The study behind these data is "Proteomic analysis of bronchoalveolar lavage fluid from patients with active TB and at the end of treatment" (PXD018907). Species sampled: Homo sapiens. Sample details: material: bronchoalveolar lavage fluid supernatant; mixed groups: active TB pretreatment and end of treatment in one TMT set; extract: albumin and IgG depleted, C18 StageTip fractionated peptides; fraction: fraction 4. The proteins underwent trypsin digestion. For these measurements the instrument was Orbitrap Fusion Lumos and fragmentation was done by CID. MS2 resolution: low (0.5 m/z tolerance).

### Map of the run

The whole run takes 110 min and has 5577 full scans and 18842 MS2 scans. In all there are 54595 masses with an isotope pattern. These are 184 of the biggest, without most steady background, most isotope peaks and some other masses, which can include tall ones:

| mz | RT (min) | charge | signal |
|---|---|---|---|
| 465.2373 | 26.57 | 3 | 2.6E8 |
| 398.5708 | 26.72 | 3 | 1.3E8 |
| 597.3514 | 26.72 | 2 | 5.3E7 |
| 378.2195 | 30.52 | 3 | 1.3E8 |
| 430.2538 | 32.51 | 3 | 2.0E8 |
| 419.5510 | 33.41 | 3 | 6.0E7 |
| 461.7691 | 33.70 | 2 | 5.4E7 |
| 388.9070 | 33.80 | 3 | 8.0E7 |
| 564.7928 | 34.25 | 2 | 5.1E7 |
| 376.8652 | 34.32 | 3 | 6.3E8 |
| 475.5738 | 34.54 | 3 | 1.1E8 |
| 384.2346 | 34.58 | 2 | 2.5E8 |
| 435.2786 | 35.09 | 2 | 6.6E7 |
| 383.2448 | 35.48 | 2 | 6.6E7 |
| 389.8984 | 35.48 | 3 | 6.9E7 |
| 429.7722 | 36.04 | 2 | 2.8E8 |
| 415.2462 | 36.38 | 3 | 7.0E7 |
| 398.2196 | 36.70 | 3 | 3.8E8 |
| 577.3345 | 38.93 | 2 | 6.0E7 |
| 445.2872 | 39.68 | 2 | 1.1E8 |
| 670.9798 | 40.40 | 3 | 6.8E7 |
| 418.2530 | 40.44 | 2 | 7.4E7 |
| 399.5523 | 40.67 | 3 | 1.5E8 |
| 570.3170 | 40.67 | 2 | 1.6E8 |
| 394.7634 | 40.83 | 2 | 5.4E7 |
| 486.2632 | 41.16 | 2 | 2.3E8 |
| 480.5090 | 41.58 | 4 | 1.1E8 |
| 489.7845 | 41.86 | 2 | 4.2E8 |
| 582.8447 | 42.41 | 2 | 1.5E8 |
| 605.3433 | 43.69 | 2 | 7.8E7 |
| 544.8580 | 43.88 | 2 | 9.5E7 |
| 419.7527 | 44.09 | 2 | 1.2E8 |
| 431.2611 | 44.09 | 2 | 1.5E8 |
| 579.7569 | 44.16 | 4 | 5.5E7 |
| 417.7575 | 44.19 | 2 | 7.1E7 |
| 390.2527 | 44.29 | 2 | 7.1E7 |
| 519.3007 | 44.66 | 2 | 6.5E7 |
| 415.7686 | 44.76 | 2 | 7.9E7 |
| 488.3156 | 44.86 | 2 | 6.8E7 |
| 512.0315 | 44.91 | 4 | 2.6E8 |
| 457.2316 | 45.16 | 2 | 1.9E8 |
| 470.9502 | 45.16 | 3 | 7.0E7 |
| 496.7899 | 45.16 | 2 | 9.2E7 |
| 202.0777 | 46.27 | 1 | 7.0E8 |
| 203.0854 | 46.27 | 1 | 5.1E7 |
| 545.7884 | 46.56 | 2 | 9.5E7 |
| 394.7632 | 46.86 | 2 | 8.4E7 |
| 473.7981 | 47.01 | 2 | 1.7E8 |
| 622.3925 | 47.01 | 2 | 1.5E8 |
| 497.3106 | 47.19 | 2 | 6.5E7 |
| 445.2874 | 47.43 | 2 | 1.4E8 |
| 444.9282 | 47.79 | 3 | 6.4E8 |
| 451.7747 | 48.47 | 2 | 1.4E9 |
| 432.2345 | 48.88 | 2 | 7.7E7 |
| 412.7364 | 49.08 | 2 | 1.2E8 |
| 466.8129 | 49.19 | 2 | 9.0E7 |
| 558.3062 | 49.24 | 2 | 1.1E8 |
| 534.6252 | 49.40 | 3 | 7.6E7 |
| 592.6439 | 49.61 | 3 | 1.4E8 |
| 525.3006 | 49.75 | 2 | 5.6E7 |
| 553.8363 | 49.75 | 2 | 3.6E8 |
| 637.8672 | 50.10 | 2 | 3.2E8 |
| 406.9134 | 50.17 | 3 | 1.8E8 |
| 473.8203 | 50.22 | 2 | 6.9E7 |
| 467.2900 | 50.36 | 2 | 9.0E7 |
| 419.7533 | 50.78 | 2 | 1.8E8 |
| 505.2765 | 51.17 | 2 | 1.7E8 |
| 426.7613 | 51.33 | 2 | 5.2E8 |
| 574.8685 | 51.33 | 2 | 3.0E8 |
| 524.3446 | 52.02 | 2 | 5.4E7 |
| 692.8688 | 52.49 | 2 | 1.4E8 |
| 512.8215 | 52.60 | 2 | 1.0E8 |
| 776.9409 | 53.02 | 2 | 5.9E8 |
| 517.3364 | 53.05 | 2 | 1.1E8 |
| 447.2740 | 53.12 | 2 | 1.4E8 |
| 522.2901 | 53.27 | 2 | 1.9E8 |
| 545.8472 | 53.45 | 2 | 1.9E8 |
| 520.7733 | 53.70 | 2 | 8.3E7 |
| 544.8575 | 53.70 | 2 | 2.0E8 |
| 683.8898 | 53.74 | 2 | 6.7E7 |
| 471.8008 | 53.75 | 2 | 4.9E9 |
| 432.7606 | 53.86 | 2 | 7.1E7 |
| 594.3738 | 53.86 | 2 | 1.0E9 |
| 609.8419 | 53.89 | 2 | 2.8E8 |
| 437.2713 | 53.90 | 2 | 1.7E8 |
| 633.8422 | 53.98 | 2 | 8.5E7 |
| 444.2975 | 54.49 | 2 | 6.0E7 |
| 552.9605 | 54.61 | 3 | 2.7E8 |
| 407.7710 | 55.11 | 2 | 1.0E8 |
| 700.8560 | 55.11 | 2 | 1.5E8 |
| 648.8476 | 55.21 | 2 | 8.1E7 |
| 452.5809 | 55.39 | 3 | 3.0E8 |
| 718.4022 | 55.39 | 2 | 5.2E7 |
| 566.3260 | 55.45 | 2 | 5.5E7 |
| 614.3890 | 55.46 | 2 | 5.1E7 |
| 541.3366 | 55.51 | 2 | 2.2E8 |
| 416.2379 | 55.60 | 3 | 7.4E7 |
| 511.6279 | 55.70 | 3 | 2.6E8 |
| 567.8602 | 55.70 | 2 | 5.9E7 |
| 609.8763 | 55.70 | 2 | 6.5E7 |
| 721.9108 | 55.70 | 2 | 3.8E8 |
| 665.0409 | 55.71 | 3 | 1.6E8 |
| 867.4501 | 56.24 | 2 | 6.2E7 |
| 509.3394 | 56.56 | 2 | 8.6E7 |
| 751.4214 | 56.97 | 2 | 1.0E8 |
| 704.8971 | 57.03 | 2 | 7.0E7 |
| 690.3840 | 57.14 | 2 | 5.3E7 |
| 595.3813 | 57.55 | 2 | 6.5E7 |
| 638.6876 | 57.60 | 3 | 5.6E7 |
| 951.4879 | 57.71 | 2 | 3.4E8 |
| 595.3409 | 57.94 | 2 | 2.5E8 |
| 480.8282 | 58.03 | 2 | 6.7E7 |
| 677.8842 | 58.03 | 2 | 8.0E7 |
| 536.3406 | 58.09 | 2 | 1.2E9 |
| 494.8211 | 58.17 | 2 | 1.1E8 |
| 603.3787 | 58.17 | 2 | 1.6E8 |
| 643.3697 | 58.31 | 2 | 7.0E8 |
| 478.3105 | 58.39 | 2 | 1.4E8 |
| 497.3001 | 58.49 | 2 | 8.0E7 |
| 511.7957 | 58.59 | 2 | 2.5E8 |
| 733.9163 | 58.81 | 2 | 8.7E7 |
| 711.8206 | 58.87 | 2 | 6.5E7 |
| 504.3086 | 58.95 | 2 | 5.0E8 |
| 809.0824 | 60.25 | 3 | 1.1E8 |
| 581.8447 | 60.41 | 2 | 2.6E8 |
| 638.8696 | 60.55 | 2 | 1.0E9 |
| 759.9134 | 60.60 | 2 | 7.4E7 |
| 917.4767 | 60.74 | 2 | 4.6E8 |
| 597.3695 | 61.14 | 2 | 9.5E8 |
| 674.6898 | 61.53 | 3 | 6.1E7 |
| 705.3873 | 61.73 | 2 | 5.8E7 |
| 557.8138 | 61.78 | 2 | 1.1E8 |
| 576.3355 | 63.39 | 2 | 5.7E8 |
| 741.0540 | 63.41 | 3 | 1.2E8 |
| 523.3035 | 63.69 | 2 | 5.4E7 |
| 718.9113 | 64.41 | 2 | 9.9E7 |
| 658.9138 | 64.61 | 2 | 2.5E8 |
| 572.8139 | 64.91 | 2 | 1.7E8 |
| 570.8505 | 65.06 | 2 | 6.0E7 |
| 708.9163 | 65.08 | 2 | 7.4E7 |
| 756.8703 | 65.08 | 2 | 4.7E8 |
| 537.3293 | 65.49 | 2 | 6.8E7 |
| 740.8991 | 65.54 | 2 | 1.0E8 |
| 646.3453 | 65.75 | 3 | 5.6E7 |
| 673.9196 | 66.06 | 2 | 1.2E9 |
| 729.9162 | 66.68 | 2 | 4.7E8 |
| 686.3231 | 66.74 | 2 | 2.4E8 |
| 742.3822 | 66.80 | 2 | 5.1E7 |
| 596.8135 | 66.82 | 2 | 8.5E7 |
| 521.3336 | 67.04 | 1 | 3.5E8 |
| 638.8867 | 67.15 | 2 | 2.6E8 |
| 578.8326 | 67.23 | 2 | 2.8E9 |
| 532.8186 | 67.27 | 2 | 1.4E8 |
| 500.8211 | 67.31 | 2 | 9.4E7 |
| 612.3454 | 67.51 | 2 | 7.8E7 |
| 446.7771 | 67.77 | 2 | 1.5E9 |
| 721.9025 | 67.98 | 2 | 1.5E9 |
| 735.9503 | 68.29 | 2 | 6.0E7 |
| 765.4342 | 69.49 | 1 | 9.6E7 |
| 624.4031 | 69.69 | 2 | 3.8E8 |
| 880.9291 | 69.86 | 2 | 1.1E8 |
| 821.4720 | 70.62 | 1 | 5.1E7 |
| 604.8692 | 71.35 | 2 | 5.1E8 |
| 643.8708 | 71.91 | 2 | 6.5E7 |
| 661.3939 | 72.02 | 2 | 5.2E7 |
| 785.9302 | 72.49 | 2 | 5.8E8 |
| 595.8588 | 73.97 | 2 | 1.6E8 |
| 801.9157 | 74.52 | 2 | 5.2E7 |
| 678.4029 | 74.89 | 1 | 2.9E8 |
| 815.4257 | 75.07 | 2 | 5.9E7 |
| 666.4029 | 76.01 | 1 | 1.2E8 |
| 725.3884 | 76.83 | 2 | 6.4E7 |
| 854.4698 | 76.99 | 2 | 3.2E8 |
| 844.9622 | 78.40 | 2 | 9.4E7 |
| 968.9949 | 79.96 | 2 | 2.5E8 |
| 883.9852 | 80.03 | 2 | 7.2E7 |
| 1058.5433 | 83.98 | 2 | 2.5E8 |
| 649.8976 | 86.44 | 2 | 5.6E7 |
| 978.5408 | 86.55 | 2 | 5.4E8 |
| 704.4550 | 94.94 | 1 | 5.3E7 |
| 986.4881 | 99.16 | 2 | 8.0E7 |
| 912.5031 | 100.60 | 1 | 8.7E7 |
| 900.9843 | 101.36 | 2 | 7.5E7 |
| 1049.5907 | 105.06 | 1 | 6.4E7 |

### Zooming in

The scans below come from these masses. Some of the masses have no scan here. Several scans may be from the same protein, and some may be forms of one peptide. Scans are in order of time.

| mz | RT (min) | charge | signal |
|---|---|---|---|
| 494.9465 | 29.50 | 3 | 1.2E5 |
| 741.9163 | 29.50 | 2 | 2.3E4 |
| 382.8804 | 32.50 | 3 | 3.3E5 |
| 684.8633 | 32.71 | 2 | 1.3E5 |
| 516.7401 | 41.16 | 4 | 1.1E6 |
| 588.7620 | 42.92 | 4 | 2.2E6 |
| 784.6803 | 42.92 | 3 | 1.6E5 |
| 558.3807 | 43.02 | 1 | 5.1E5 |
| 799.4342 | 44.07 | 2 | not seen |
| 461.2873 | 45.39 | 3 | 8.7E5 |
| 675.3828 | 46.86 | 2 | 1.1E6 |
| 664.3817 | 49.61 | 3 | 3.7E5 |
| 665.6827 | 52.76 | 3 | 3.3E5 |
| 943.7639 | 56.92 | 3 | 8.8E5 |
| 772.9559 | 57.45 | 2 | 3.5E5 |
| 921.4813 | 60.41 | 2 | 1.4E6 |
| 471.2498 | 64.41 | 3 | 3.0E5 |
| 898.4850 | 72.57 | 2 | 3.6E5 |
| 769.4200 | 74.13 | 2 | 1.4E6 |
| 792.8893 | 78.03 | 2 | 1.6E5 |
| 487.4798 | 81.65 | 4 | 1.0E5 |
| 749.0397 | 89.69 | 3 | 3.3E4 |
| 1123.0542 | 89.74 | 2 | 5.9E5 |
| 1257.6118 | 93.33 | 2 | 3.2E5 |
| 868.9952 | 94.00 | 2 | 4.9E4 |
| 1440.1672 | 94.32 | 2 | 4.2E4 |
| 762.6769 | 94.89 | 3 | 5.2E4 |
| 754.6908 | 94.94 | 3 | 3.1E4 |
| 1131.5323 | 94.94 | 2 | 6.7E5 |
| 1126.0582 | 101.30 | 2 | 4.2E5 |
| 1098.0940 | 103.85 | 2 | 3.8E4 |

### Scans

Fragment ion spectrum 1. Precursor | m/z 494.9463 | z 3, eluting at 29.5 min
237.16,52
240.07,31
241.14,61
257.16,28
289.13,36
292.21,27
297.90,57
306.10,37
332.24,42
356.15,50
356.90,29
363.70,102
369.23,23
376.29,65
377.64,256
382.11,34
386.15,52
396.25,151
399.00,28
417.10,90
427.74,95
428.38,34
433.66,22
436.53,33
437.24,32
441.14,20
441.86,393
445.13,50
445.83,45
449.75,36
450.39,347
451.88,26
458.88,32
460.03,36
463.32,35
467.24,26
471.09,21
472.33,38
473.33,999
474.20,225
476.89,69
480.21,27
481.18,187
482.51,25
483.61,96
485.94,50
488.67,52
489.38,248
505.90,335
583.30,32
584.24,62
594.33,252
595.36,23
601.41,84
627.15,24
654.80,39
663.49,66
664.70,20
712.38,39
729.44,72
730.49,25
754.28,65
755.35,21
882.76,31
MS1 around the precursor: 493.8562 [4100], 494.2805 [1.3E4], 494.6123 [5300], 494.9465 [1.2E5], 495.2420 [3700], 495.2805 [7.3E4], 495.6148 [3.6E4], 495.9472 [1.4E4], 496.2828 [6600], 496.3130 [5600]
Candidate peptides:
* [+229.1629]-GGHLC[+57.0215]QQPK[+229.1629]	near certain
Source protein: Mucin-5B (MUC5B, Q9HC84)
Fragment annotation: 376.29 y1, 377.64 b5(2+), 441.86 b6(2+), 473.33 y2, 474.20 y2 M+1, 481.18 b3, 505.90 b7(2+), 594.33 b4, 595.36 b4 M+1, 601.41 y3, 729.44 y4, 730.49 y4 M+1

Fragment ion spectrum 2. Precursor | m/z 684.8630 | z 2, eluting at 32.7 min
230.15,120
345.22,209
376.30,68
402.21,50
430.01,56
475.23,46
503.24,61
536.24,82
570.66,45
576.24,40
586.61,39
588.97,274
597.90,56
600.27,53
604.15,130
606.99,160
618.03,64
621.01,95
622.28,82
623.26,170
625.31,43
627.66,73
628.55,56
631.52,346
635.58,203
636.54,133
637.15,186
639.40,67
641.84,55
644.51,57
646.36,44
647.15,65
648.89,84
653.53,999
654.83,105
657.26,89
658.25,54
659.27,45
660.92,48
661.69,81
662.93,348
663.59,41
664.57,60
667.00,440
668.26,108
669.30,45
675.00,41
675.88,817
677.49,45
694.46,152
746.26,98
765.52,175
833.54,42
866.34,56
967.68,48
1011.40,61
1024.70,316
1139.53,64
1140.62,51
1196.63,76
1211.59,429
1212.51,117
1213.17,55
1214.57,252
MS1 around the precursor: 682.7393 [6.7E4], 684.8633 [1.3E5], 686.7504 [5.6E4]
Candidate peptides:
* [+229.1629]-DGTTAASC[+57.0215]K[+229.1629]	near certain
Source protein: Mucin-5B (MUC5B, Q9HC84)
Fragment annotation: 345.22 b1, 376.30 y1, 402.21 b2, 503.24 b3, 536.24 y2, 604.15 b4, 623.26 y3, 657.26 b5-H2O, 675.88 prec-H2O(2+), 677.49 y4-NH3, 694.46 y4, 746.26 b6, 765.52 y5, 833.54 b7, 866.34 y6, 967.68 y7, 1024.70 y8

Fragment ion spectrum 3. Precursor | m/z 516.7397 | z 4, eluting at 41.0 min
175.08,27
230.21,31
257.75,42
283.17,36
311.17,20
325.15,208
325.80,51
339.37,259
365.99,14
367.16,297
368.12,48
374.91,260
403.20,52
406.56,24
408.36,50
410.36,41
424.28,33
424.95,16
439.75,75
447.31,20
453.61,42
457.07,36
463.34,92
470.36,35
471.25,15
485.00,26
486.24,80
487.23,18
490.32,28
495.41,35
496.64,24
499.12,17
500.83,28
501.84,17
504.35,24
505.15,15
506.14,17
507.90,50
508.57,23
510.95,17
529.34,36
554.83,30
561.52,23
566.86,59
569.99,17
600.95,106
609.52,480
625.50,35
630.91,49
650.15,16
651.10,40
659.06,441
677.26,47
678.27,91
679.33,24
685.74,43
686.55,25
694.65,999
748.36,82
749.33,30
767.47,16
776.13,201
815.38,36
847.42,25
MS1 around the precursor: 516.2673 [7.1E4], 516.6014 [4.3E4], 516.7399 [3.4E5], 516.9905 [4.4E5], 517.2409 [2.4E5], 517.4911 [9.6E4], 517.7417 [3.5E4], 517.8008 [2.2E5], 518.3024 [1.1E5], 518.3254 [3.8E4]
Candidate peptides:
* [+229.1629]-HFYAVC[+57.0215]NQHC[+57.0215]DIDR	near certain
Source protein: Mucin-5B (MUC5B, Q9HC84)
Fragment annotation: 175.08 y1, 339.37 b3(2+), 367.16 b1, 368.12 b1 M+1, 374.91 b4(2+), 403.20 y3, 463.34 y7-H2O(2+) or y11(3+), 486.24 a2, 529.34 y8(2+), 600.95 y9-NH3(2+), 609.52 y9(2+), 659.06 y10(2+), 677.26 b3, 678.27 y5, 679.33 y5 M+1, 694.65 y11(2+), 748.36 b4, 749.33 b4 M+1, 776.13 y12(2+), 815.38 y6, 847.42 b5

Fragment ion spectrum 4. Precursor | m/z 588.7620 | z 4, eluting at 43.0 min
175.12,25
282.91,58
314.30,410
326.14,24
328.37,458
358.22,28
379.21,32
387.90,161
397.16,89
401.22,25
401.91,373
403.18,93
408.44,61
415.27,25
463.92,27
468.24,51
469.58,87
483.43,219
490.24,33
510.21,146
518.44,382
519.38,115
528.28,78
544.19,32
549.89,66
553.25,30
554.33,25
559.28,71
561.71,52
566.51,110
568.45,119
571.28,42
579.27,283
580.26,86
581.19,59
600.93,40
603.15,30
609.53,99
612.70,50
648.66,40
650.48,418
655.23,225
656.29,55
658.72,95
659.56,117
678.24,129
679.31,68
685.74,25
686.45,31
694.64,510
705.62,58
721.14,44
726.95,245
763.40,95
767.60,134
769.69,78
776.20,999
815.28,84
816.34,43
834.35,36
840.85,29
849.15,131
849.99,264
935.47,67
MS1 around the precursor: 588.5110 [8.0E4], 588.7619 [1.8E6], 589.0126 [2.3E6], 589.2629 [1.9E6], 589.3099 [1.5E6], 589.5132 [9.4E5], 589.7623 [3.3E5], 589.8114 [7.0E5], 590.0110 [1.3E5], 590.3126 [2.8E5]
Relative to scan 3, the neutral mass is about 288.09 Da heavier. The peaks in common include that scan's y1, y3, y5, y6, y9(2+), y10(2+), y11(2+) and y12(2+). Shifted by that mass, divided by the ion's charge: scan 3's b1 to 655.23 (b4 here), b3(2+) to 483.43 (b6(2+) here).
Candidate peptides:
* [+229.1629]-AGC[+57.0215]HFYAVC[+57.0215]NQHC[+57.0215]DIDR	near certain
Source protein: Mucin-5B (MUC5B, Q9HC84)
Fragment annotation: 175.12 y1, 328.37 b4(2+), 358.22 b2, 401.91 b5(2+), 403.18 y3, 483.43 b6(2+), 490.24 a3, 566.51 y13(3+), 568.45 b8(2+), 609.53 y9(2+), 655.23 b4, 656.29 b4 M+1, 658.72 y10(2+), 678.24 y5, 679.31 y5 M+1, 694.64 y11(2+), 726.95 b16(3+), 776.20 y12(2+), 815.28 y6, 816.34 y6 M+1, 849.15 y13(2+)

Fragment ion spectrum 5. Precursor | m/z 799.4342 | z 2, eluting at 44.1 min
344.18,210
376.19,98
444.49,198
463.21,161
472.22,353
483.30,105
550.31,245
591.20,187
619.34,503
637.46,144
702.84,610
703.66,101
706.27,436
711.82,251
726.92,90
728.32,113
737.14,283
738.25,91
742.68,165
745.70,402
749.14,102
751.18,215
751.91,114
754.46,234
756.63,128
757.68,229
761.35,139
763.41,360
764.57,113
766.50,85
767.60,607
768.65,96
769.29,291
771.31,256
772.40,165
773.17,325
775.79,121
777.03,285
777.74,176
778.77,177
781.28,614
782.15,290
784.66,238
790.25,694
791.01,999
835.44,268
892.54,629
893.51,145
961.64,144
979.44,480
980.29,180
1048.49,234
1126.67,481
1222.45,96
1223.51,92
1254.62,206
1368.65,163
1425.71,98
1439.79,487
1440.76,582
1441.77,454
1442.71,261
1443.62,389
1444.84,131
Candidate peptides:
* [+229.1629]-NQFSGPTSSSK[+229.1629]	near certain
Source protein: 1-phosphatidylinositol 4,5-bisphosphate phosphodiesterase beta-2 (PLCB2, Q00722)
Fragment annotation: 344.18 b1, 376.19 y1, 463.21 y2, 472.22 b2, 550.31 y3, 619.34 b3, 637.46 y4, 706.27 b4, 763.41 b5, 764.57 b5 M+1, 790.25 prec-H2O(2+), 835.44 y6, 892.54 y7, 893.51 y7 M+1, 979.44 y8, 980.29 y8 M+1, 1048.49 b8, 1126.67 y9, 1222.45 b10, 1223.51 b10 M+1, 1254.62 y10

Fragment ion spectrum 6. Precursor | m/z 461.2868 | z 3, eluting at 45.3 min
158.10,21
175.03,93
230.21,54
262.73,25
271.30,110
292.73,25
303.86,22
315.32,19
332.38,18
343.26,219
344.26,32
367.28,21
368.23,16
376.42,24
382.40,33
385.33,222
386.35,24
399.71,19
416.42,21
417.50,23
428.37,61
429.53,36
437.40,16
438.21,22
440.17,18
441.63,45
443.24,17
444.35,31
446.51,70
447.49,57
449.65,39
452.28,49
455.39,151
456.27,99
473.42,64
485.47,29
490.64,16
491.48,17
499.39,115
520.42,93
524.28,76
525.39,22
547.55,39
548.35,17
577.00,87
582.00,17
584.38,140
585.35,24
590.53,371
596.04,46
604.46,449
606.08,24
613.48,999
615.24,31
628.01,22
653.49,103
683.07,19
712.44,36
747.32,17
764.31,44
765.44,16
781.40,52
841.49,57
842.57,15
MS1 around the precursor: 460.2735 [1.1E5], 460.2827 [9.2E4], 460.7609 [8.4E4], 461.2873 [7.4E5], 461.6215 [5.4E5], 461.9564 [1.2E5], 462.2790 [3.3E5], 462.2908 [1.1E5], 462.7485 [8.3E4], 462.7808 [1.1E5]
Candidate peptides:
* [+229.1629]-LLQQERPIR	near certain
Source protein: Fibrinogen beta chain (FGB, P02675)
Fragment annotation: 158.10 y1-NH3, 175.03 y1, 271.30 y4(2+), 343.26 b1, 367.28 y3-H2O, 385.33 y3, 386.35 y3 M+1, 428.37 a2, 499.39 b6(2+), 520.42 y8(2+), 524.28 y4-NH3, 525.39 y4-NH3 M+1, 584.38 b3, 585.35 b3 M+1, 604.46 b8(2+), 712.44 b4, 781.40 y6-NH3, 841.49 b5, 842.57 b5 M+1

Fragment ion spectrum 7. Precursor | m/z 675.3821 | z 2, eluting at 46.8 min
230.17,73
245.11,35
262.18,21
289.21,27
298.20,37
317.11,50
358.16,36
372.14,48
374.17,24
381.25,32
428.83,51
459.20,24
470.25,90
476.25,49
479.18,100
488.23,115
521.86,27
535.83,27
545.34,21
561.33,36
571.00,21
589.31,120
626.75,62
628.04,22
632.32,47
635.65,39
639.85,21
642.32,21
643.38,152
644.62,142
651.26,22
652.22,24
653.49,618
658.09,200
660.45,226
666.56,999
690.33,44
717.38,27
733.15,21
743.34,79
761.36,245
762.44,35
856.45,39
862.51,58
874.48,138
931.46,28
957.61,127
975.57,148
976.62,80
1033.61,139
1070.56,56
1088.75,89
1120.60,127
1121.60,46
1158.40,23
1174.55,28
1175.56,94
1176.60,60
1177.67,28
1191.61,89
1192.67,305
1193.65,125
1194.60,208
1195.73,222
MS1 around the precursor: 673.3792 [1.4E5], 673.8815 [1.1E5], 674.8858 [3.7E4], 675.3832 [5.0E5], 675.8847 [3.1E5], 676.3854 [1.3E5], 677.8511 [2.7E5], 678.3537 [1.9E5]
Candidate peptides:
* [+229.1629]-SGNTATLTISR	near certain
Source protein: Immunoglobulin lambda variable 3-9 (IGLV3-9, A0A075B6K5) (or a close relative)
Fragment annotation: 245.11 y2-NH3, 262.18 y2, 289.21 a1, 317.11 b1, 358.16 y3-NH3, 374.17 b2, 459.20 y4-NH3, 470.25 b3-H2O, 476.25 y4, 488.23 b3, 561.33 a4, 589.31 b4 or y5, 632.32 a5, 642.32 b5-H2O, 643.38 b5-NH3, 660.45 b5, 666.56 prec-H2O(2+), 690.33 y6, 761.36 y7 or b6, 856.45 b7-H2O, 862.51 y8, 874.48 b7, 957.61 b8-H2O, 975.57 b8, 1033.61 y10, 1070.56 b9-H2O, 1088.75 b9, 1175.56 b10, 1176.60 b10 M+1

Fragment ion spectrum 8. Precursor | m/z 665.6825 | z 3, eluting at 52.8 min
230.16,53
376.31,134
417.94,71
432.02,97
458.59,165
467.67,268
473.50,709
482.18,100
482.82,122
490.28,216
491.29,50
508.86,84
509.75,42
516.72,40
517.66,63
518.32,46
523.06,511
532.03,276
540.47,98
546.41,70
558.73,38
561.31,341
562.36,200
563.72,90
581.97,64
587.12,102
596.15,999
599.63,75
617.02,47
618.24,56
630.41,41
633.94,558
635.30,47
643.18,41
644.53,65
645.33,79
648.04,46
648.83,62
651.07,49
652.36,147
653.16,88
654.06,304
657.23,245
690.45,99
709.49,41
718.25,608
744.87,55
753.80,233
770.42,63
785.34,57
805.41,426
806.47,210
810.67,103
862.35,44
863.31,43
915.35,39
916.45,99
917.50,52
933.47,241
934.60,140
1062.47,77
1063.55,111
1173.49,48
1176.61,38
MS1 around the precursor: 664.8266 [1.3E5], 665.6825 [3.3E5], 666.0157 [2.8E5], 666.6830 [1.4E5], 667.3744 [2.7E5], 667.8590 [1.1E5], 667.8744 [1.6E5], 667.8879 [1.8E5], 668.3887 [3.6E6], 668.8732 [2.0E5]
Candidate peptides:
* [+229.1629]-AHYGGFTVQN[+0.9840]EANK[+229.1629]	very likely
Source protein: Fibrinogen beta chain (FGB, P02675)
Fragment annotation: 376.31 y1, 432.02 b6(2+), 473.50 b7-H2O(2+), 482.18 b7(2+), 490.28 y2, 491.29 y2 M+1, 516.72 y7(2+), 523.06 b8-H2O(2+), 532.03 b8(2+), 561.31 y3, 596.15 b9(2+), 690.45 y4, 718.25 b11(2+), 753.80 b12(2+), 770.42 y12-H2O(2+), 805.41 y5, 806.47 y5 M+1, 810.67 b13(2+), 862.35 b6, 916.45 y6-NH3, 917.50 y6-NH3 M+1, 933.47 y6, 934.60 y6 M+1, 1062.47 b8

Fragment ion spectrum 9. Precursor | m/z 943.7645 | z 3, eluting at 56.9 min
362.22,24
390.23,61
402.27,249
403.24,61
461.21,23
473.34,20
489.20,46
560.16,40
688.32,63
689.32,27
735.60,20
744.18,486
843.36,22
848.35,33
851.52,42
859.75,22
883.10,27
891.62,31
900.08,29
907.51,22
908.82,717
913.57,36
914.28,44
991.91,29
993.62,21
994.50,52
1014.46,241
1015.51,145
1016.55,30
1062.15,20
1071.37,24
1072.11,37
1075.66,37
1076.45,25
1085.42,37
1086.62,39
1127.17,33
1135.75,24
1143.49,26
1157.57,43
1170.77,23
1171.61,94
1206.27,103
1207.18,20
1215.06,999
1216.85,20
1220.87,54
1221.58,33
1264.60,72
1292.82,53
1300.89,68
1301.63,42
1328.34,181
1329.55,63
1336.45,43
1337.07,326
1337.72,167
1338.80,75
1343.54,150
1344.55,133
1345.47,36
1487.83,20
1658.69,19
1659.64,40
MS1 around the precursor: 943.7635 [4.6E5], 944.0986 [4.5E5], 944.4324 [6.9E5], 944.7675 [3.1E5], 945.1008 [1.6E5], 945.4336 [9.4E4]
Candidate peptides:
* [+229.1629]-C[+57.0215]VAQC[+57.0215]GC[+57.0215]YDK[+229.1629]DGNYYDVGAR	near certain
Source protein: Mucin-5B (MUC5B, Q9HC84)
Fragment annotation: 362.22 a1, 390.23 b1, 402.27 y4, 403.24 y4 M+1, 461.21 a2, 489.20 b2, 560.16 b3, 688.32 b4, 689.32 b4 M+1, 744.18 y11(2+), 843.36 y7, 848.35 b5, 883.10 y13(2+), 908.82 b11(2+), 1014.46 y9, 1015.51 y9 M+1, 1071.37 y16(2+), 1075.66 b14(2+), 1206.27 b16-NH3(2+), 1292.82 b18(2+), 1328.34 b19(2+), 1343.54 b9, 1344.55 b9 M+1

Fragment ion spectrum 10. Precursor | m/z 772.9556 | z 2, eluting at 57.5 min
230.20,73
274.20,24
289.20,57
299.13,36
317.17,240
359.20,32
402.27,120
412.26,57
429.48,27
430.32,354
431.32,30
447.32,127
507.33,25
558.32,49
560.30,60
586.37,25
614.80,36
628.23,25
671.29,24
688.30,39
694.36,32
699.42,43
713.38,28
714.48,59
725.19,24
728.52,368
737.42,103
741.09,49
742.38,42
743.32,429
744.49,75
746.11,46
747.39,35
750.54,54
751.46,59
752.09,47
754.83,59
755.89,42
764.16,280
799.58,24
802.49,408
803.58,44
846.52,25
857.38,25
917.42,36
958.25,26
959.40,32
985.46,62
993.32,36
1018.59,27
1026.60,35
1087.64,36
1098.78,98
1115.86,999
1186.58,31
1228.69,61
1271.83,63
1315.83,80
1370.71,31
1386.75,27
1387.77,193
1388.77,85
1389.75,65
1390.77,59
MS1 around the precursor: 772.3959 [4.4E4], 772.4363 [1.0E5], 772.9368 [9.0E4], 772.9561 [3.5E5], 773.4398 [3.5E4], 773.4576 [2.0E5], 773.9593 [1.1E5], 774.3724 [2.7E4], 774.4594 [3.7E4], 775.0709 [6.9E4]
Candidate peptides:
* [+229.1629]-SIPTDNQIK[+229.1629]A	near certain
Source protein: NAD(P)H dehydrogenase [quinone] 1 (NQO1, P15559)
Fragment annotation: 289.20 a1, 317.17 b1, 402.27 a2, 412.26 b2-H2O, 430.32 b2, 431.32 b2 M+1, 447.32 y2, 558.32 y8(2+), 560.30 y3, 614.80 y9(2+), 628.23 b4, 688.30 y4, 728.52 b9(2+), 743.32 b5, 744.49 b5 M+1, 764.16 prec-H2O(2+), 802.49 y5, 803.58 y5 M+1, 857.38 b6, 917.42 y6, 985.46 b7, 1018.59 y7, 1098.78 b8, 1115.86 y8, 1228.69 y9

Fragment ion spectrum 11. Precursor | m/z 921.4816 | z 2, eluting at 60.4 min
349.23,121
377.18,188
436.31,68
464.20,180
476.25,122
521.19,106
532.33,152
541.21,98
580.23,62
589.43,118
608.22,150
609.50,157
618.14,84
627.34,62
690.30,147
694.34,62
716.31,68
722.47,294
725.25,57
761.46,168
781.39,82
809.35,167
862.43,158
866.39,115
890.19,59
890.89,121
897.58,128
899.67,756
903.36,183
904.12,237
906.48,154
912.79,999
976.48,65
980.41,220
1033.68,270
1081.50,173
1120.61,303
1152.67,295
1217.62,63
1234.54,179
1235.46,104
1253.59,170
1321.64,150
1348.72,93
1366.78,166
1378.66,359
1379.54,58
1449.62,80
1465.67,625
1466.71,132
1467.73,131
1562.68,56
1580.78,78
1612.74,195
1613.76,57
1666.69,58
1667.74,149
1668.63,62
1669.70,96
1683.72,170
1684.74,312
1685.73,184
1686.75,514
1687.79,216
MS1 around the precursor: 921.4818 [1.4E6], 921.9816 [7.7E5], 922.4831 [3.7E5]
Against scan 7, the neutral mass is about 492.20 Da heavier. The peaks in common include scan 7's y4, y6, y8 and y10. Moved by the same mass: that scan's b1 to 809.35 (b6 here), b2 to 866.39 (b7 here), b3 to 980.41 (b8 here), b5 to 1152.67 (b10 here), b7 to 1366.78 (b12 here).
Candidate peptides:
* [+229.1629]-FSGSNSGNTATLTISR	near certain
Source protein: Immunoglobulin lambda variable 3-9 (IGLV3-9, A0A075B6K5) (or a close relative)
Fragment annotation: 349.23 a1, 377.18 b1, 436.31 a2, 464.20 b2, 476.25 y4, 521.19 b3, 580.23 a4, 589.43 y5, 608.22 b4, 618.14 y12(2+), 690.30 y6, 694.34 a5, 722.47 b5, 761.46 y7, 781.39 a6, 809.35 b6, 862.43 y8, 866.39 b7, 912.79 prec-H2O(2+), 976.48 y9, 980.41 b8, 1033.68 y10, 1081.50 b9, 1120.61 y11, 1152.67 b10, 1217.62 y12-NH3, 1234.54 y12, 1235.46 y12 M+1, 1253.59 b11, 1321.64 y13, 1348.72 b12-H2O, 1366.78 b12, 1378.66 y14, 1379.54 y14 M+1, 1449.62 b13-H2O, 1465.67 y15, 1466.71 y15 M+1, 1562.68 b14-H2O, 1580.78 b14, 1667.74 b15, 1668.63 b15 M+1

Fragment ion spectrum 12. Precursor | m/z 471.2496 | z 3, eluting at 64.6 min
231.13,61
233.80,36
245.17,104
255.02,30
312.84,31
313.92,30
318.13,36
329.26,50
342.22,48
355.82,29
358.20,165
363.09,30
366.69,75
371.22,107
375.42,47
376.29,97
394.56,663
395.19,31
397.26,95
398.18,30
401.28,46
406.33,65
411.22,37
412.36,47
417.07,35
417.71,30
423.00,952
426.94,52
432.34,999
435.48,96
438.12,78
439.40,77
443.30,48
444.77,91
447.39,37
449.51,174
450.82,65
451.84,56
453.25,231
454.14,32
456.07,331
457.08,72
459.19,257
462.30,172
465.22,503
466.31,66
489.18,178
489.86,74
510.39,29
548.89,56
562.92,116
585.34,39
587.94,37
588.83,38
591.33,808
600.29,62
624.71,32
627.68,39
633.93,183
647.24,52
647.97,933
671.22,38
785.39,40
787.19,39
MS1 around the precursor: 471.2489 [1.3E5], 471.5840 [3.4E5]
Candidate peptides:
* [+229.1629]-VHC[+57.0215]DVHFGLV	near certain
Source protein: Mucin-5B (MUC5B, Q9HC84)
Fragment annotation: 231.13 y2, 329.26 b1, 371.22 b4(2+), 394.56 b8(3+), 432.34 b9(3+), 435.48 y4, 465.22 prec-H2O(3+), 489.18 b6(2+), 562.92 b7(2+), 591.33 b8(2+), 647.97 b9(2+)

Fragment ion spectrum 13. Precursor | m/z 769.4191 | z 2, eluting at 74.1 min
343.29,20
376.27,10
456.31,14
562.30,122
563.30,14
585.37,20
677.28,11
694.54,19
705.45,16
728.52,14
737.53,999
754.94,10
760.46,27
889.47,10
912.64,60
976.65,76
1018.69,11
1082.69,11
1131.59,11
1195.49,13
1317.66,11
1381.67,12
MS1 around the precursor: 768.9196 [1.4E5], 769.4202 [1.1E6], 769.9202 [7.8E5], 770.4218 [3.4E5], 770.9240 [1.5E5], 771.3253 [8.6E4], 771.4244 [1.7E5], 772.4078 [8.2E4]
Candidate peptides:
* [+229.1629]-LIEM[+15.9949]EDWK[+229.1629]	near certain
Source protein: Fibrinogen beta chain (FGB, P02675)
Fragment annotation: 343.29 b1, 376.27 y1, 456.31 b2, 562.30 y2, 563.30 y2 M+1, 585.37 b3, 760.46 prec-H2O(2+), 976.65 b6

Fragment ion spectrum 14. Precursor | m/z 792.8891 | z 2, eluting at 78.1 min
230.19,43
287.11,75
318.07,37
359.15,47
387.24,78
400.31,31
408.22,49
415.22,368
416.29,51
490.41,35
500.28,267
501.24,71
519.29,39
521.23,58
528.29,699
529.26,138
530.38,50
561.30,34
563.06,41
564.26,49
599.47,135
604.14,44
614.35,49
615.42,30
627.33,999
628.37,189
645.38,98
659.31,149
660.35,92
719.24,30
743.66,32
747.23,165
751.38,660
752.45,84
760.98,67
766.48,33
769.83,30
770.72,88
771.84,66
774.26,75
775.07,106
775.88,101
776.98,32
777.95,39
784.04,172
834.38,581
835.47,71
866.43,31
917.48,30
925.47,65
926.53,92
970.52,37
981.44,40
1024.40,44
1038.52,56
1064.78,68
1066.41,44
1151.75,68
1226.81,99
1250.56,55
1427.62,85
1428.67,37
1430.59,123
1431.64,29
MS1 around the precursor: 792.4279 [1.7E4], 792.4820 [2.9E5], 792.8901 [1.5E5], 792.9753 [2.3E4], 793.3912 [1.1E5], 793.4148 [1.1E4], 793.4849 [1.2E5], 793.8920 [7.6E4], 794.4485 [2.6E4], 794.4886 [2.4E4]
Candidate peptides:
* [+229.1629]-EC[+57.0215]SLDFGLVC[+57.0215]R	near certain
Source protein: Mucin-5B (MUC5B, Q9HC84)
Fragment annotation: 318.07 y2-NH3, 359.15 b1, 490.41 y8(2+), 519.29 b2, 719.24 b4, 751.38 y6, 752.45 y6 M+1, 784.04 prec-H2O(2+), 834.38 b5, 835.47 b5 M+1, 866.43 y7, 981.44 b6, 1038.52 b7, 1066.41 y9, 1151.75 b8, 1226.81 y10, 1250.56 b9

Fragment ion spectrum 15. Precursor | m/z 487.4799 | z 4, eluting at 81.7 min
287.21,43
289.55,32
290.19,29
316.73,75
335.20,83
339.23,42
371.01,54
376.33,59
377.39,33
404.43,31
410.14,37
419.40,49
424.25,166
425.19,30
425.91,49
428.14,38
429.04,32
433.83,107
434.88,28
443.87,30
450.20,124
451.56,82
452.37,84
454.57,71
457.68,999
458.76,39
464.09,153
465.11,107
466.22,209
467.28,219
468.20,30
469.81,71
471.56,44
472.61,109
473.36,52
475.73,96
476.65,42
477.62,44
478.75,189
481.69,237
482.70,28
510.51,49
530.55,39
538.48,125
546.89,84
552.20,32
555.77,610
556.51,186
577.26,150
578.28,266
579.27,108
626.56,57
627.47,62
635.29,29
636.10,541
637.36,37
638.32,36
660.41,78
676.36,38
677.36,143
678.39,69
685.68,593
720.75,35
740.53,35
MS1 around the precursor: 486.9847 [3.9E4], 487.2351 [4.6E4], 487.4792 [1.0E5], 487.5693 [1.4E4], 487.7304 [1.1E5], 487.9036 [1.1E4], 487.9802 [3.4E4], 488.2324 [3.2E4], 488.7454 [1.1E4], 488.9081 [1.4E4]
Candidate peptides:
* [+229.1629]-GYQVC[+57.0215]PVLADIEC[+57.0215]R + a calcium ion in place of two protons (+37.947 Da) (site open)	very likely
Source protein: Mucin-5B (MUC5B, Q9HC84)
Fragment annotation: 287.21 b1, 335.20 y2, 450.20 b2, 457.68 y7(2+), 464.09 y3, 546.89 y9-H2O(2+), 555.77 y9(2+), 577.26 y4, 578.28 b3, 579.27 b3 M+1, 636.10 y10(2+), 677.36 b4, 678.39 b4 M+1, 685.68 b10(2+) or y11(2+)

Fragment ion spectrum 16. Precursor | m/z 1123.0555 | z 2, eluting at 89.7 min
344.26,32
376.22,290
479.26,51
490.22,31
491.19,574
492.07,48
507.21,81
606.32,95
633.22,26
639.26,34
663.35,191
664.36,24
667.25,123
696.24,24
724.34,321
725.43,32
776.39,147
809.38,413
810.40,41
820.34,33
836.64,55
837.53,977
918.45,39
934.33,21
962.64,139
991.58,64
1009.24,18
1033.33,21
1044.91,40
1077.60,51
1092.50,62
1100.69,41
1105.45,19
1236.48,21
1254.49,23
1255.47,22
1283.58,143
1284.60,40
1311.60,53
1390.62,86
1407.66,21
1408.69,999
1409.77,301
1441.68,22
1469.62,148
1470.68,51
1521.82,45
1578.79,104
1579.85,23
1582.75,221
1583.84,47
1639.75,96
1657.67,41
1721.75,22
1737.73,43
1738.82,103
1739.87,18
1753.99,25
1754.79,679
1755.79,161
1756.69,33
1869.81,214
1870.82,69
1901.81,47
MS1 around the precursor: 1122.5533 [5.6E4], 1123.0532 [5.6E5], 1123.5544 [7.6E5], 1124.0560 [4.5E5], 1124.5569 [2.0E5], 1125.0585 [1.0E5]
Candidate peptides:
* [+229.1629]-NYC[+57.0215]GLPGEYWLGN[+0.9840]DK[+229.1629]	near certain
Source protein: Fibrinogen beta chain (FGB, P02675)
Fragment annotation: 344.26 b1, 376.22 y1, 479.26 a2, 490.22 b2-NH3, 491.19 y2, 492.07 y2 M+1, 507.21 b2, 606.32 y3, 639.26 a3, 663.35 y4, 664.36 y4 M+1, 667.25 b3, 696.24 a4, 724.34 b4, 725.43 b4 M+1, 776.39 y5, 809.38 a5, 820.34 b5-NH3, 837.53 b5, 934.33 b6, 962.64 y6, 991.58 b7, 1092.50 a8, 1254.49 y8, 1255.47 y8 M+1, 1283.58 b9, 1284.60 b9 M+1, 1311.60 y9, 1390.62 y10-H2O, 1408.69 y10, 1409.77 y10 M+1, 1441.68 a10, 1469.62 b10, 1470.68 b10 M+1, 1521.82 y11, 1578.79 y12, 1579.85 y12 M+1, 1582.75 b11, 1583.84 b11 M+1, 1639.75 b12, 1721.75 y13-NH3, 1737.73 b13-NH3, 1738.82 y13, 1739.87 y13 M+1, 1754.79 b13, 1755.79 b13 M+1, 1869.81 b14, 1870.82 b14 M+1, 1901.81 y14

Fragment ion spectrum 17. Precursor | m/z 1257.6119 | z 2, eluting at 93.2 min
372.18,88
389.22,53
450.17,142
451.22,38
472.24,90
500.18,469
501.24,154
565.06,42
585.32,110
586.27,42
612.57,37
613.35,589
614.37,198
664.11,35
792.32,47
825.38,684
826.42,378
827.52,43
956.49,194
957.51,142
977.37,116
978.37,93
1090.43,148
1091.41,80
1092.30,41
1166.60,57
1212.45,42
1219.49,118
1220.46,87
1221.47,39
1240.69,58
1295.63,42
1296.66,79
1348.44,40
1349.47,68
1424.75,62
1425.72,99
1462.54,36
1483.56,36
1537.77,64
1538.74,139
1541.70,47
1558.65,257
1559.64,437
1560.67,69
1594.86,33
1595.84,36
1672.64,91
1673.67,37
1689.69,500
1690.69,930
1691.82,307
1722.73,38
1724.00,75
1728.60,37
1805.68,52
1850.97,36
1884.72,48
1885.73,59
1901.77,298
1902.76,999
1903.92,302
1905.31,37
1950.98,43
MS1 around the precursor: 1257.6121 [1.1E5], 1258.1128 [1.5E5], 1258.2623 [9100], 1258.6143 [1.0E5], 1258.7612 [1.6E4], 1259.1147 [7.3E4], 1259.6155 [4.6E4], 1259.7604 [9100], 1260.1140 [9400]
Candidate peptides:
* [+229.1629]-AAQLPDMPLEELGQQVDC[+57.0215]DR	near certain
Source protein: Mucin-5B (MUC5B, Q9HC84)
Fragment annotation: 372.18 b2, 450.17 y3, 451.22 y3 M+1, 472.24 a3, 500.18 b3, 501.24 b3 M+1, 565.06 y4, 585.32 a4, 613.35 b4, 614.37 b4 M+1, 664.11 y5, 792.32 y6, 825.38 b6, 826.42 b6 M+1, 956.49 b7, 957.51 b7 M+1, 977.37 y8, 978.37 y8 M+1, 1090.43 y9, 1091.41 y9 M+1, 1166.60 b9, 1219.49 y10, 1220.46 y10 M+1, 1295.63 b10, 1348.44 y11, 1424.75 b11, 1537.77 b12, 1541.70 y13-NH3, 1558.65 y13, 1594.86 b13, 1595.84 b13 M+1, 1672.64 y14-NH3, 1673.67 y14-NH3 M+1, 1689.69 y14, 1722.73 b14, 1850.97 b15, 1884.72 y16-NH3, 1885.73 y16-NH3 M+1, 1901.77 y16

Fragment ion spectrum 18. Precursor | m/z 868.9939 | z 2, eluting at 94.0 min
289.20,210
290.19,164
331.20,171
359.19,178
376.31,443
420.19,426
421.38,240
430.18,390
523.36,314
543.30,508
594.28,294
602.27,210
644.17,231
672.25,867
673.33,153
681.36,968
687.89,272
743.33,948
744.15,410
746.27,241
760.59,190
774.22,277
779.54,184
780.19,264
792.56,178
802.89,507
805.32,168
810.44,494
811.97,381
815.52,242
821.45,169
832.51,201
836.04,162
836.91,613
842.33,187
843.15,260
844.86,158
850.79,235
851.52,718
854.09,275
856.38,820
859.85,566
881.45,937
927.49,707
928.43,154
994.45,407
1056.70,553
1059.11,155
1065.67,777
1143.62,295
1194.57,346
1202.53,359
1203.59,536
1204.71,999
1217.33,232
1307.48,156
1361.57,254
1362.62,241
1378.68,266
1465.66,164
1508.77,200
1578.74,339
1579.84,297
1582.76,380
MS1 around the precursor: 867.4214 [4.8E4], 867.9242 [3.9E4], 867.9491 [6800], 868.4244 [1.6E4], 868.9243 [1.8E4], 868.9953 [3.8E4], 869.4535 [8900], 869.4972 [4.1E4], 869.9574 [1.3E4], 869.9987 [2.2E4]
Candidate peptides:
* [+229.1629]-EAIEAIAESAFK[+229.1629]	near certain
Source protein: 1-phosphatidylinositol 4,5-bisphosphate phosphodiesterase beta-2 (PLCB2, Q00722)
Fragment annotation: 331.20 a1, 359.19 b1, 376.31 y1, 430.18 b2, 523.36 y2, 543.30 b3, 594.28 y3, 672.25 b4, 673.33 b4 M+1, 681.36 y4, 743.33 b5, 744.15 b5 M+1, 810.44 y5, 856.38 b6, 859.85 prec-H2O(2+), 881.45 y6, 927.49 b7, 928.43 b7 M+1, 994.45 y7, 1065.67 y8, 1143.62 b9, 1194.57 y9, 1361.57 b11, 1362.62 b11 M+1, 1378.68 y11

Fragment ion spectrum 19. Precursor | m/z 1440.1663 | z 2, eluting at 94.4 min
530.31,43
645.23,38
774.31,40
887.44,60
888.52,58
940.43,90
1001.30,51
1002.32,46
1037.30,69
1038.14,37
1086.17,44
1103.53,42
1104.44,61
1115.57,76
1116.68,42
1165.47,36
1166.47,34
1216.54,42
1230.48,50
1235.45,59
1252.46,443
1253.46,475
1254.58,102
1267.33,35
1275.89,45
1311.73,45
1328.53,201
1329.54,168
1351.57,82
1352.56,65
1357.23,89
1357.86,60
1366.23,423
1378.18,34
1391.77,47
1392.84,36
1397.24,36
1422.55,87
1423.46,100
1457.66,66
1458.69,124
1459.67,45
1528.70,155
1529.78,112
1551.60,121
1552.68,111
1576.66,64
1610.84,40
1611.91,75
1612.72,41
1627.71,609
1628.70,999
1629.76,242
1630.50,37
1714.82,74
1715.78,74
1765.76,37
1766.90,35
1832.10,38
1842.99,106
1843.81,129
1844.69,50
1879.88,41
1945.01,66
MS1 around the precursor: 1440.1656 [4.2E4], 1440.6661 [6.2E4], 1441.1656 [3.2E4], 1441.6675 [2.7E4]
Candidate peptides:
* [+229.1629]-NSVDELNNNVEAVSQTSSSSFQYM	near certain
Source protein: Fibrinogen beta chain (FGB, P02675)
Fragment annotation: 530.31 b3, 645.23 b4, 774.31 b5, 887.44 b6, 1037.30 y9, 1038.14 y9 M+1, 1115.57 b8, 1116.68 b8 M+1, 1165.47 y10, 1235.45 y11-NH3, 1252.46 y11, 1311.73 b10-NH3, 1328.53 b10, 1329.54 b10 M+1, 1351.57 y12, 1352.56 y12 M+1, 1422.55 y13, 1457.66 b11, 1528.70 b12, 1529.78 b12 M+1, 1551.60 y14, 1552.68 y14 M+1, 1610.84 b13-NH3, 1627.71 b13, 1714.82 b14, 1715.78 b14 M+1, 1842.99 b15, 1843.81 b15 M+1

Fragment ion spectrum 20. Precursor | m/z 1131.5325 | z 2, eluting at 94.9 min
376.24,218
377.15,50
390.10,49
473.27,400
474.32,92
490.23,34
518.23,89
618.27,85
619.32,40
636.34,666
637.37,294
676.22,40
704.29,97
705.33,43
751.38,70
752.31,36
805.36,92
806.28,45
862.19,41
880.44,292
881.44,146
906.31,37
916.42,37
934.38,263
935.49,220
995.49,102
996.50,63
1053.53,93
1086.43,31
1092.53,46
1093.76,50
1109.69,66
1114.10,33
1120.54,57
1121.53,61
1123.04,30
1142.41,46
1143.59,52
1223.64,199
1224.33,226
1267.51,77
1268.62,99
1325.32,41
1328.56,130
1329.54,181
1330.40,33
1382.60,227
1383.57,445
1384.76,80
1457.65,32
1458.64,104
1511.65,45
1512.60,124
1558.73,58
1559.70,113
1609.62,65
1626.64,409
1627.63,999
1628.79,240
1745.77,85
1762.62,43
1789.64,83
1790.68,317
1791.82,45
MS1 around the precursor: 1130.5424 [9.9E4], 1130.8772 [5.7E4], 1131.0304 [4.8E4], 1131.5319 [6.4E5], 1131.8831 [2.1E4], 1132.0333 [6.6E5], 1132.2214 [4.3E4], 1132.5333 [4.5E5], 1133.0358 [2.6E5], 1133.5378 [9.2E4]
Candidate peptides:
* [+229.1629]-C[+57.0215]QWTEWFDEDYPK[+229.1629]	near certain
Source protein: Mucin-5B (MUC5B, Q9HC84)
Fragment annotation: 376.24 y1, 377.15 y1 M+1, 390.10 b1, 473.27 y2, 474.32 y2 M+1, 490.23 a2, 518.23 b2, 618.27 y3-H2O, 636.34 y3, 637.37 y3 M+1, 676.22 a3, 704.29 b3, 705.33 b3 M+1, 751.38 y4, 752.31 y4 M+1, 805.36 b4, 806.28 b4 M+1, 880.44 y5, 881.44 y5 M+1, 906.31 a5, 916.42 b5-H2O, 934.38 b5, 995.49 y6, 996.50 y6 M+1, 1092.53 a6, 1120.54 b6, 1142.41 y7, 1267.51 b7, 1328.56 y8, 1382.60 b8, 1457.65 y9, 1511.65 b9, 1558.73 y10, 1609.62 b10-NH3, 1626.64 b10, 1789.64 b11

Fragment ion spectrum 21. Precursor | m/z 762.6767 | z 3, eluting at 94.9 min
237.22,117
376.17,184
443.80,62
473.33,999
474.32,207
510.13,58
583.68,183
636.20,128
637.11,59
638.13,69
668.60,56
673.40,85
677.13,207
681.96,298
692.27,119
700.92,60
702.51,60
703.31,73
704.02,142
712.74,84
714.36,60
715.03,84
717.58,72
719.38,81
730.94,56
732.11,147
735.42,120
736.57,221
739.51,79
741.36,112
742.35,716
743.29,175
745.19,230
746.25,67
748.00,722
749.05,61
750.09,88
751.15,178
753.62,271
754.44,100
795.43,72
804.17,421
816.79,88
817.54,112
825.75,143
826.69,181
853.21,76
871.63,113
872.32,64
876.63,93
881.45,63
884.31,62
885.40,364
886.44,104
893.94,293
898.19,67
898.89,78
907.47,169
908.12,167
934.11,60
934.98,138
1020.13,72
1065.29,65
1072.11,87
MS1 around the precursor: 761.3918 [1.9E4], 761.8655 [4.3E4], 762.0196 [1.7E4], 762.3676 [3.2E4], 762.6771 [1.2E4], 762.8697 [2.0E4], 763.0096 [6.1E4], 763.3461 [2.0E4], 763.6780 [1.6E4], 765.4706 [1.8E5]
Compared with scan 20, the neutral mass is about 23.96 Da heavier. Shared peaks include that scan's b3, b5, y1, y2, y3 and y4.
Candidate peptides:
* [+229.1629]-C[+57.0215]QWTEWFDEDYPK[+229.1629] plus an aluminium ion in place of three protons (+23.958 Da), site not determined	very likely
Source protein: Mucin-5B (MUC5B, Q9HC84)
Fragment annotation: 237.22 y2(2+), 376.17 y1, 473.33 y2, 474.32 y2 M+1, 510.13 y6(2+), 583.68 y7(2+), 636.20 y3, 637.11 y3 M+1, 677.13 y8(2+), 704.02 b3, 741.36 y9(2+), 751.15 y4, 816.79 b10-H2O(2+), 825.75 b10(2+), 898.19 b11-H2O(2+), 907.47 b11(2+), 934.11 b5

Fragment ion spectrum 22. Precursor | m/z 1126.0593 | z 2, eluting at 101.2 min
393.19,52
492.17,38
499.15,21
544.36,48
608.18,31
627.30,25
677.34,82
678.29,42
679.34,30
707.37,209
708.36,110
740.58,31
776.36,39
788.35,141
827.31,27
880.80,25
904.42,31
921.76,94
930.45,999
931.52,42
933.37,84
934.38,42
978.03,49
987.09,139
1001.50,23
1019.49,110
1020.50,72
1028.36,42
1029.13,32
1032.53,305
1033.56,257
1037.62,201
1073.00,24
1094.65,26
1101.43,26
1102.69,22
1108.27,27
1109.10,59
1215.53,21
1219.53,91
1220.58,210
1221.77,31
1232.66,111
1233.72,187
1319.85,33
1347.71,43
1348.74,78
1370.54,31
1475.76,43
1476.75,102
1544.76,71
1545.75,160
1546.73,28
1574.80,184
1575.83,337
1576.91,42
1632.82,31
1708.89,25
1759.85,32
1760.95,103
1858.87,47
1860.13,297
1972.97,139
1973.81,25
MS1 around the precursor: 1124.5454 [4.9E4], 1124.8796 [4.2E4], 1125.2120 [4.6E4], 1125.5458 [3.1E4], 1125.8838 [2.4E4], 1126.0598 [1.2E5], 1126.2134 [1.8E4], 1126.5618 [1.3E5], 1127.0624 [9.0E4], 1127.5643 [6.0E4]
Candidate peptides:
* [+229.1629]-AENYPEVSIDQVGQVLTC[+57.0215]	near certain
Source protein: Mucin-5B (MUC5B, Q9HC84)
Fragment annotation: 393.19 y3, 492.17 y4, 544.36 b3, 677.34 y6, 678.29 y6 M+1, 707.37 b4, 708.36 b4 M+1, 776.36 y7, 904.42 y8, 933.37 b6, 934.38 b6 M+1, 1001.50 y9-H2O, 1019.49 y9, 1020.50 y9 M+1, 1032.53 b7, 1101.43 b8-H2O, 1215.53 b9-NH3, 1219.53 y11, 1232.66 b9, 1347.71 b10, 1475.76 b11, 1544.76 y14, 1574.80 b12, 1759.85 b14, 1858.87 b15

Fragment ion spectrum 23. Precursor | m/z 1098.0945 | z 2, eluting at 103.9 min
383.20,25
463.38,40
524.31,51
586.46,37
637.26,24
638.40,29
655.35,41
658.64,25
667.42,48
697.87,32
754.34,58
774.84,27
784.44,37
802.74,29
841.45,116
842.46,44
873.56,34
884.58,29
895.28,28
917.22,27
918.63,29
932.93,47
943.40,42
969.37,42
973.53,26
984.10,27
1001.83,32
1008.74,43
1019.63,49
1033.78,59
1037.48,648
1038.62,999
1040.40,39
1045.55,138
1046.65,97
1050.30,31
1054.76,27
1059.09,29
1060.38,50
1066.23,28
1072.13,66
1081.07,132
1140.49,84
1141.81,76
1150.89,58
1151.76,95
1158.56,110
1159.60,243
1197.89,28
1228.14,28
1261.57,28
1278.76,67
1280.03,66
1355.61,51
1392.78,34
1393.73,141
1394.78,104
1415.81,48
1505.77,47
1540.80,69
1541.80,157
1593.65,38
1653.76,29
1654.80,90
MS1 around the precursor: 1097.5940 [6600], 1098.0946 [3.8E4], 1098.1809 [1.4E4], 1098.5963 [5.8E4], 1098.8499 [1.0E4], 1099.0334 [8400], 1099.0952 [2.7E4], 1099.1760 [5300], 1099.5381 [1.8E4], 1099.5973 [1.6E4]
Candidate peptides:
* EEGLILFDQIPVSSGFSK[+229.1629]	near certain
Source protein: Mucin-5B (MUC5B, Q9HC84)
Fragment annotation: 463.38 y2, 524.31 b5-H2O, 637.26 b6-H2O, 655.35 b6, 667.42 y4, 754.34 y5, 784.44 b7-H2O, 841.45 y6, 842.46 y6 M+1, 1019.63 y8-H2O, 1037.48 y8, 1045.55 b9, 1046.65 b9 M+1, 1140.49 b10-H2O, 1158.56 b10, 1278.76 y10, 1393.73 y11, 1394.78 y11 M+1, 1540.80 y12

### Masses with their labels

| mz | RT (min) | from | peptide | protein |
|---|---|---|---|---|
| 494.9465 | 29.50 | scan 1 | [+229.1629]-GGHLC[+57.0215]QQPK[+229.1629] | MUC5B |
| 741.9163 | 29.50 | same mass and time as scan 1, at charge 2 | [+229.1629]-GGHLC[+57.0215]QQPK[+229.1629] | MUC5B |
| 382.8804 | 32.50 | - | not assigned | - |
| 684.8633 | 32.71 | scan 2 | [+229.1629]-DGTTAASC[+57.0215]K[+229.1629] | MUC5B |
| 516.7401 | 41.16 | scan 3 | [+229.1629]-HFYAVC[+57.0215]NQHC[+57.0215]DIDR | MUC5B |
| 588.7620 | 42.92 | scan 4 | [+229.1629]-AGC[+57.0215]HFYAVC[+57.0215]NQHC[+57.0215]DIDR | MUC5B |
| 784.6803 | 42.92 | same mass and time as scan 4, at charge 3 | [+229.1629]-AGC[+57.0215]HFYAVC[+57.0215]NQHC[+57.0215]DIDR | MUC5B |
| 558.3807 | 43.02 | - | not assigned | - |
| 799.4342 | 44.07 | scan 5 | [+229.1629]-NQFSGPTSSSK[+229.1629] | PLCB2 |
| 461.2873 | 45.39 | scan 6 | [+229.1629]-LLQQERPIR | FGB |
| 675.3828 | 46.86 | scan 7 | [+229.1629]-SGNTATLTISR | IGLV3-9 (or a close relative) |
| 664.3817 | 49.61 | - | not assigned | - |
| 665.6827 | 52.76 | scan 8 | [+229.1629]-AHYGGFTVQN[+0.9840]EANK[+229.1629] | FGB |
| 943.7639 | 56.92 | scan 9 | [+229.1629]-C[+57.0215]VAQC[+57.0215]GC[+57.0215]YDK[+229.1629]DGNYYDVGAR | MUC5B |
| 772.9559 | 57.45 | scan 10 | [+229.1629]-SIPTDNQIK[+229.1629]A | NQO1 |
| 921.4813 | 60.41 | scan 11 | [+229.1629]-FSGSNSGNTATLTISR | IGLV3-9 (or a close relative) |
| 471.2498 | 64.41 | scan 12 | [+229.1629]-VHC[+57.0215]DVHFGLV | MUC5B |
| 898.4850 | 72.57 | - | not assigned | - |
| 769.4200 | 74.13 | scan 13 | [+229.1629]-LIEM[+15.9949]EDWK[+229.1629] | FGB |
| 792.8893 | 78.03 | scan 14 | [+229.1629]-EC[+57.0215]SLDFGLVC[+57.0215]R | MUC5B |
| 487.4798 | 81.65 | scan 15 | [+229.1629]-GYQVC[+57.0215]PVLADIEC[+57.0215]R + a calcium ion in place of two protons (+37.947 Da) (site open) | MUC5B |
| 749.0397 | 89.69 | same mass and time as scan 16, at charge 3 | [+229.1629]-NYC[+57.0215]GLPGEYWLGN[+0.9840]DK[+229.1629] | FGB |
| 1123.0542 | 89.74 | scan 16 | [+229.1629]-NYC[+57.0215]GLPGEYWLGN[+0.9840]DK[+229.1629] | FGB |
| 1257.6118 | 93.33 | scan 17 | [+229.1629]-AAQLPDMPLEELGQQVDC[+57.0215]DR | MUC5B |
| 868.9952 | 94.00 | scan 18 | [+229.1629]-EAIEAIAESAFK[+229.1629] | PLCB2 |
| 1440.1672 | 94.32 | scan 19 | [+229.1629]-NSVDELNNNVEAVSQTSSSSFQYM | FGB |
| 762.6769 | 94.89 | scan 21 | [+229.1629]-C[+57.0215]QWTEWFDEDYPK[+229.1629], carrying an aluminium ion in place of three protons (+23.958 Da) at an undetermined site | MUC5B |
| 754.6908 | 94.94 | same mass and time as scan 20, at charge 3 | [+229.1629]-C[+57.0215]QWTEWFDEDYPK[+229.1629] | MUC5B |
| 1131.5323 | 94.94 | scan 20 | [+229.1629]-C[+57.0215]QWTEWFDEDYPK[+229.1629] | MUC5B |
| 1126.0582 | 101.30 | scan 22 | [+229.1629]-AENYPEVSIDQVGQVLTC[+57.0215] | MUC5B |
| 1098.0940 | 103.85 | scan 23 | EEGLILFDQIPVSSGFSK[+229.1629] | MUC5B |

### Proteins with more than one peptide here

- Scans 1, 2, 3, 4, 9, 12, 14, 15, 17, 20, 21, 22 and 23: 12 peptides of Mucin-5B (MUC5B, Q9HC84). These scans cover residues 1214-1233, 1368-1401, 1507-1519, 1537-1545, 1566-1575, 1832-1849, 2378-2388, 4965-4981, 5156-5173 and 5236-5244 of its 5762 residues.
- Scans 5 and 18: 2 peptides of 1-phosphatidylinositol 4,5-bisphosphate phosphodiesterase beta-2 (PLCB2, Q00722). These scans cover residues 386-397 and 465-475 of its 1185 residues.
- Scans 6, 8, 13, 16 and 19: 5 peptides of Fibrinogen beta chain (FGB, P02675). These scans cover residues 116-148, 314-328, 341-348 and 354-367 of its 491 residues.
- Scans 7 and 11: 2 peptides of Immunoglobulin lambda variable 3-9 (IGLV3-9, A0A075B6K5). These scans cover residues 80-95 of its 115 residues. Each could also come from a close relative.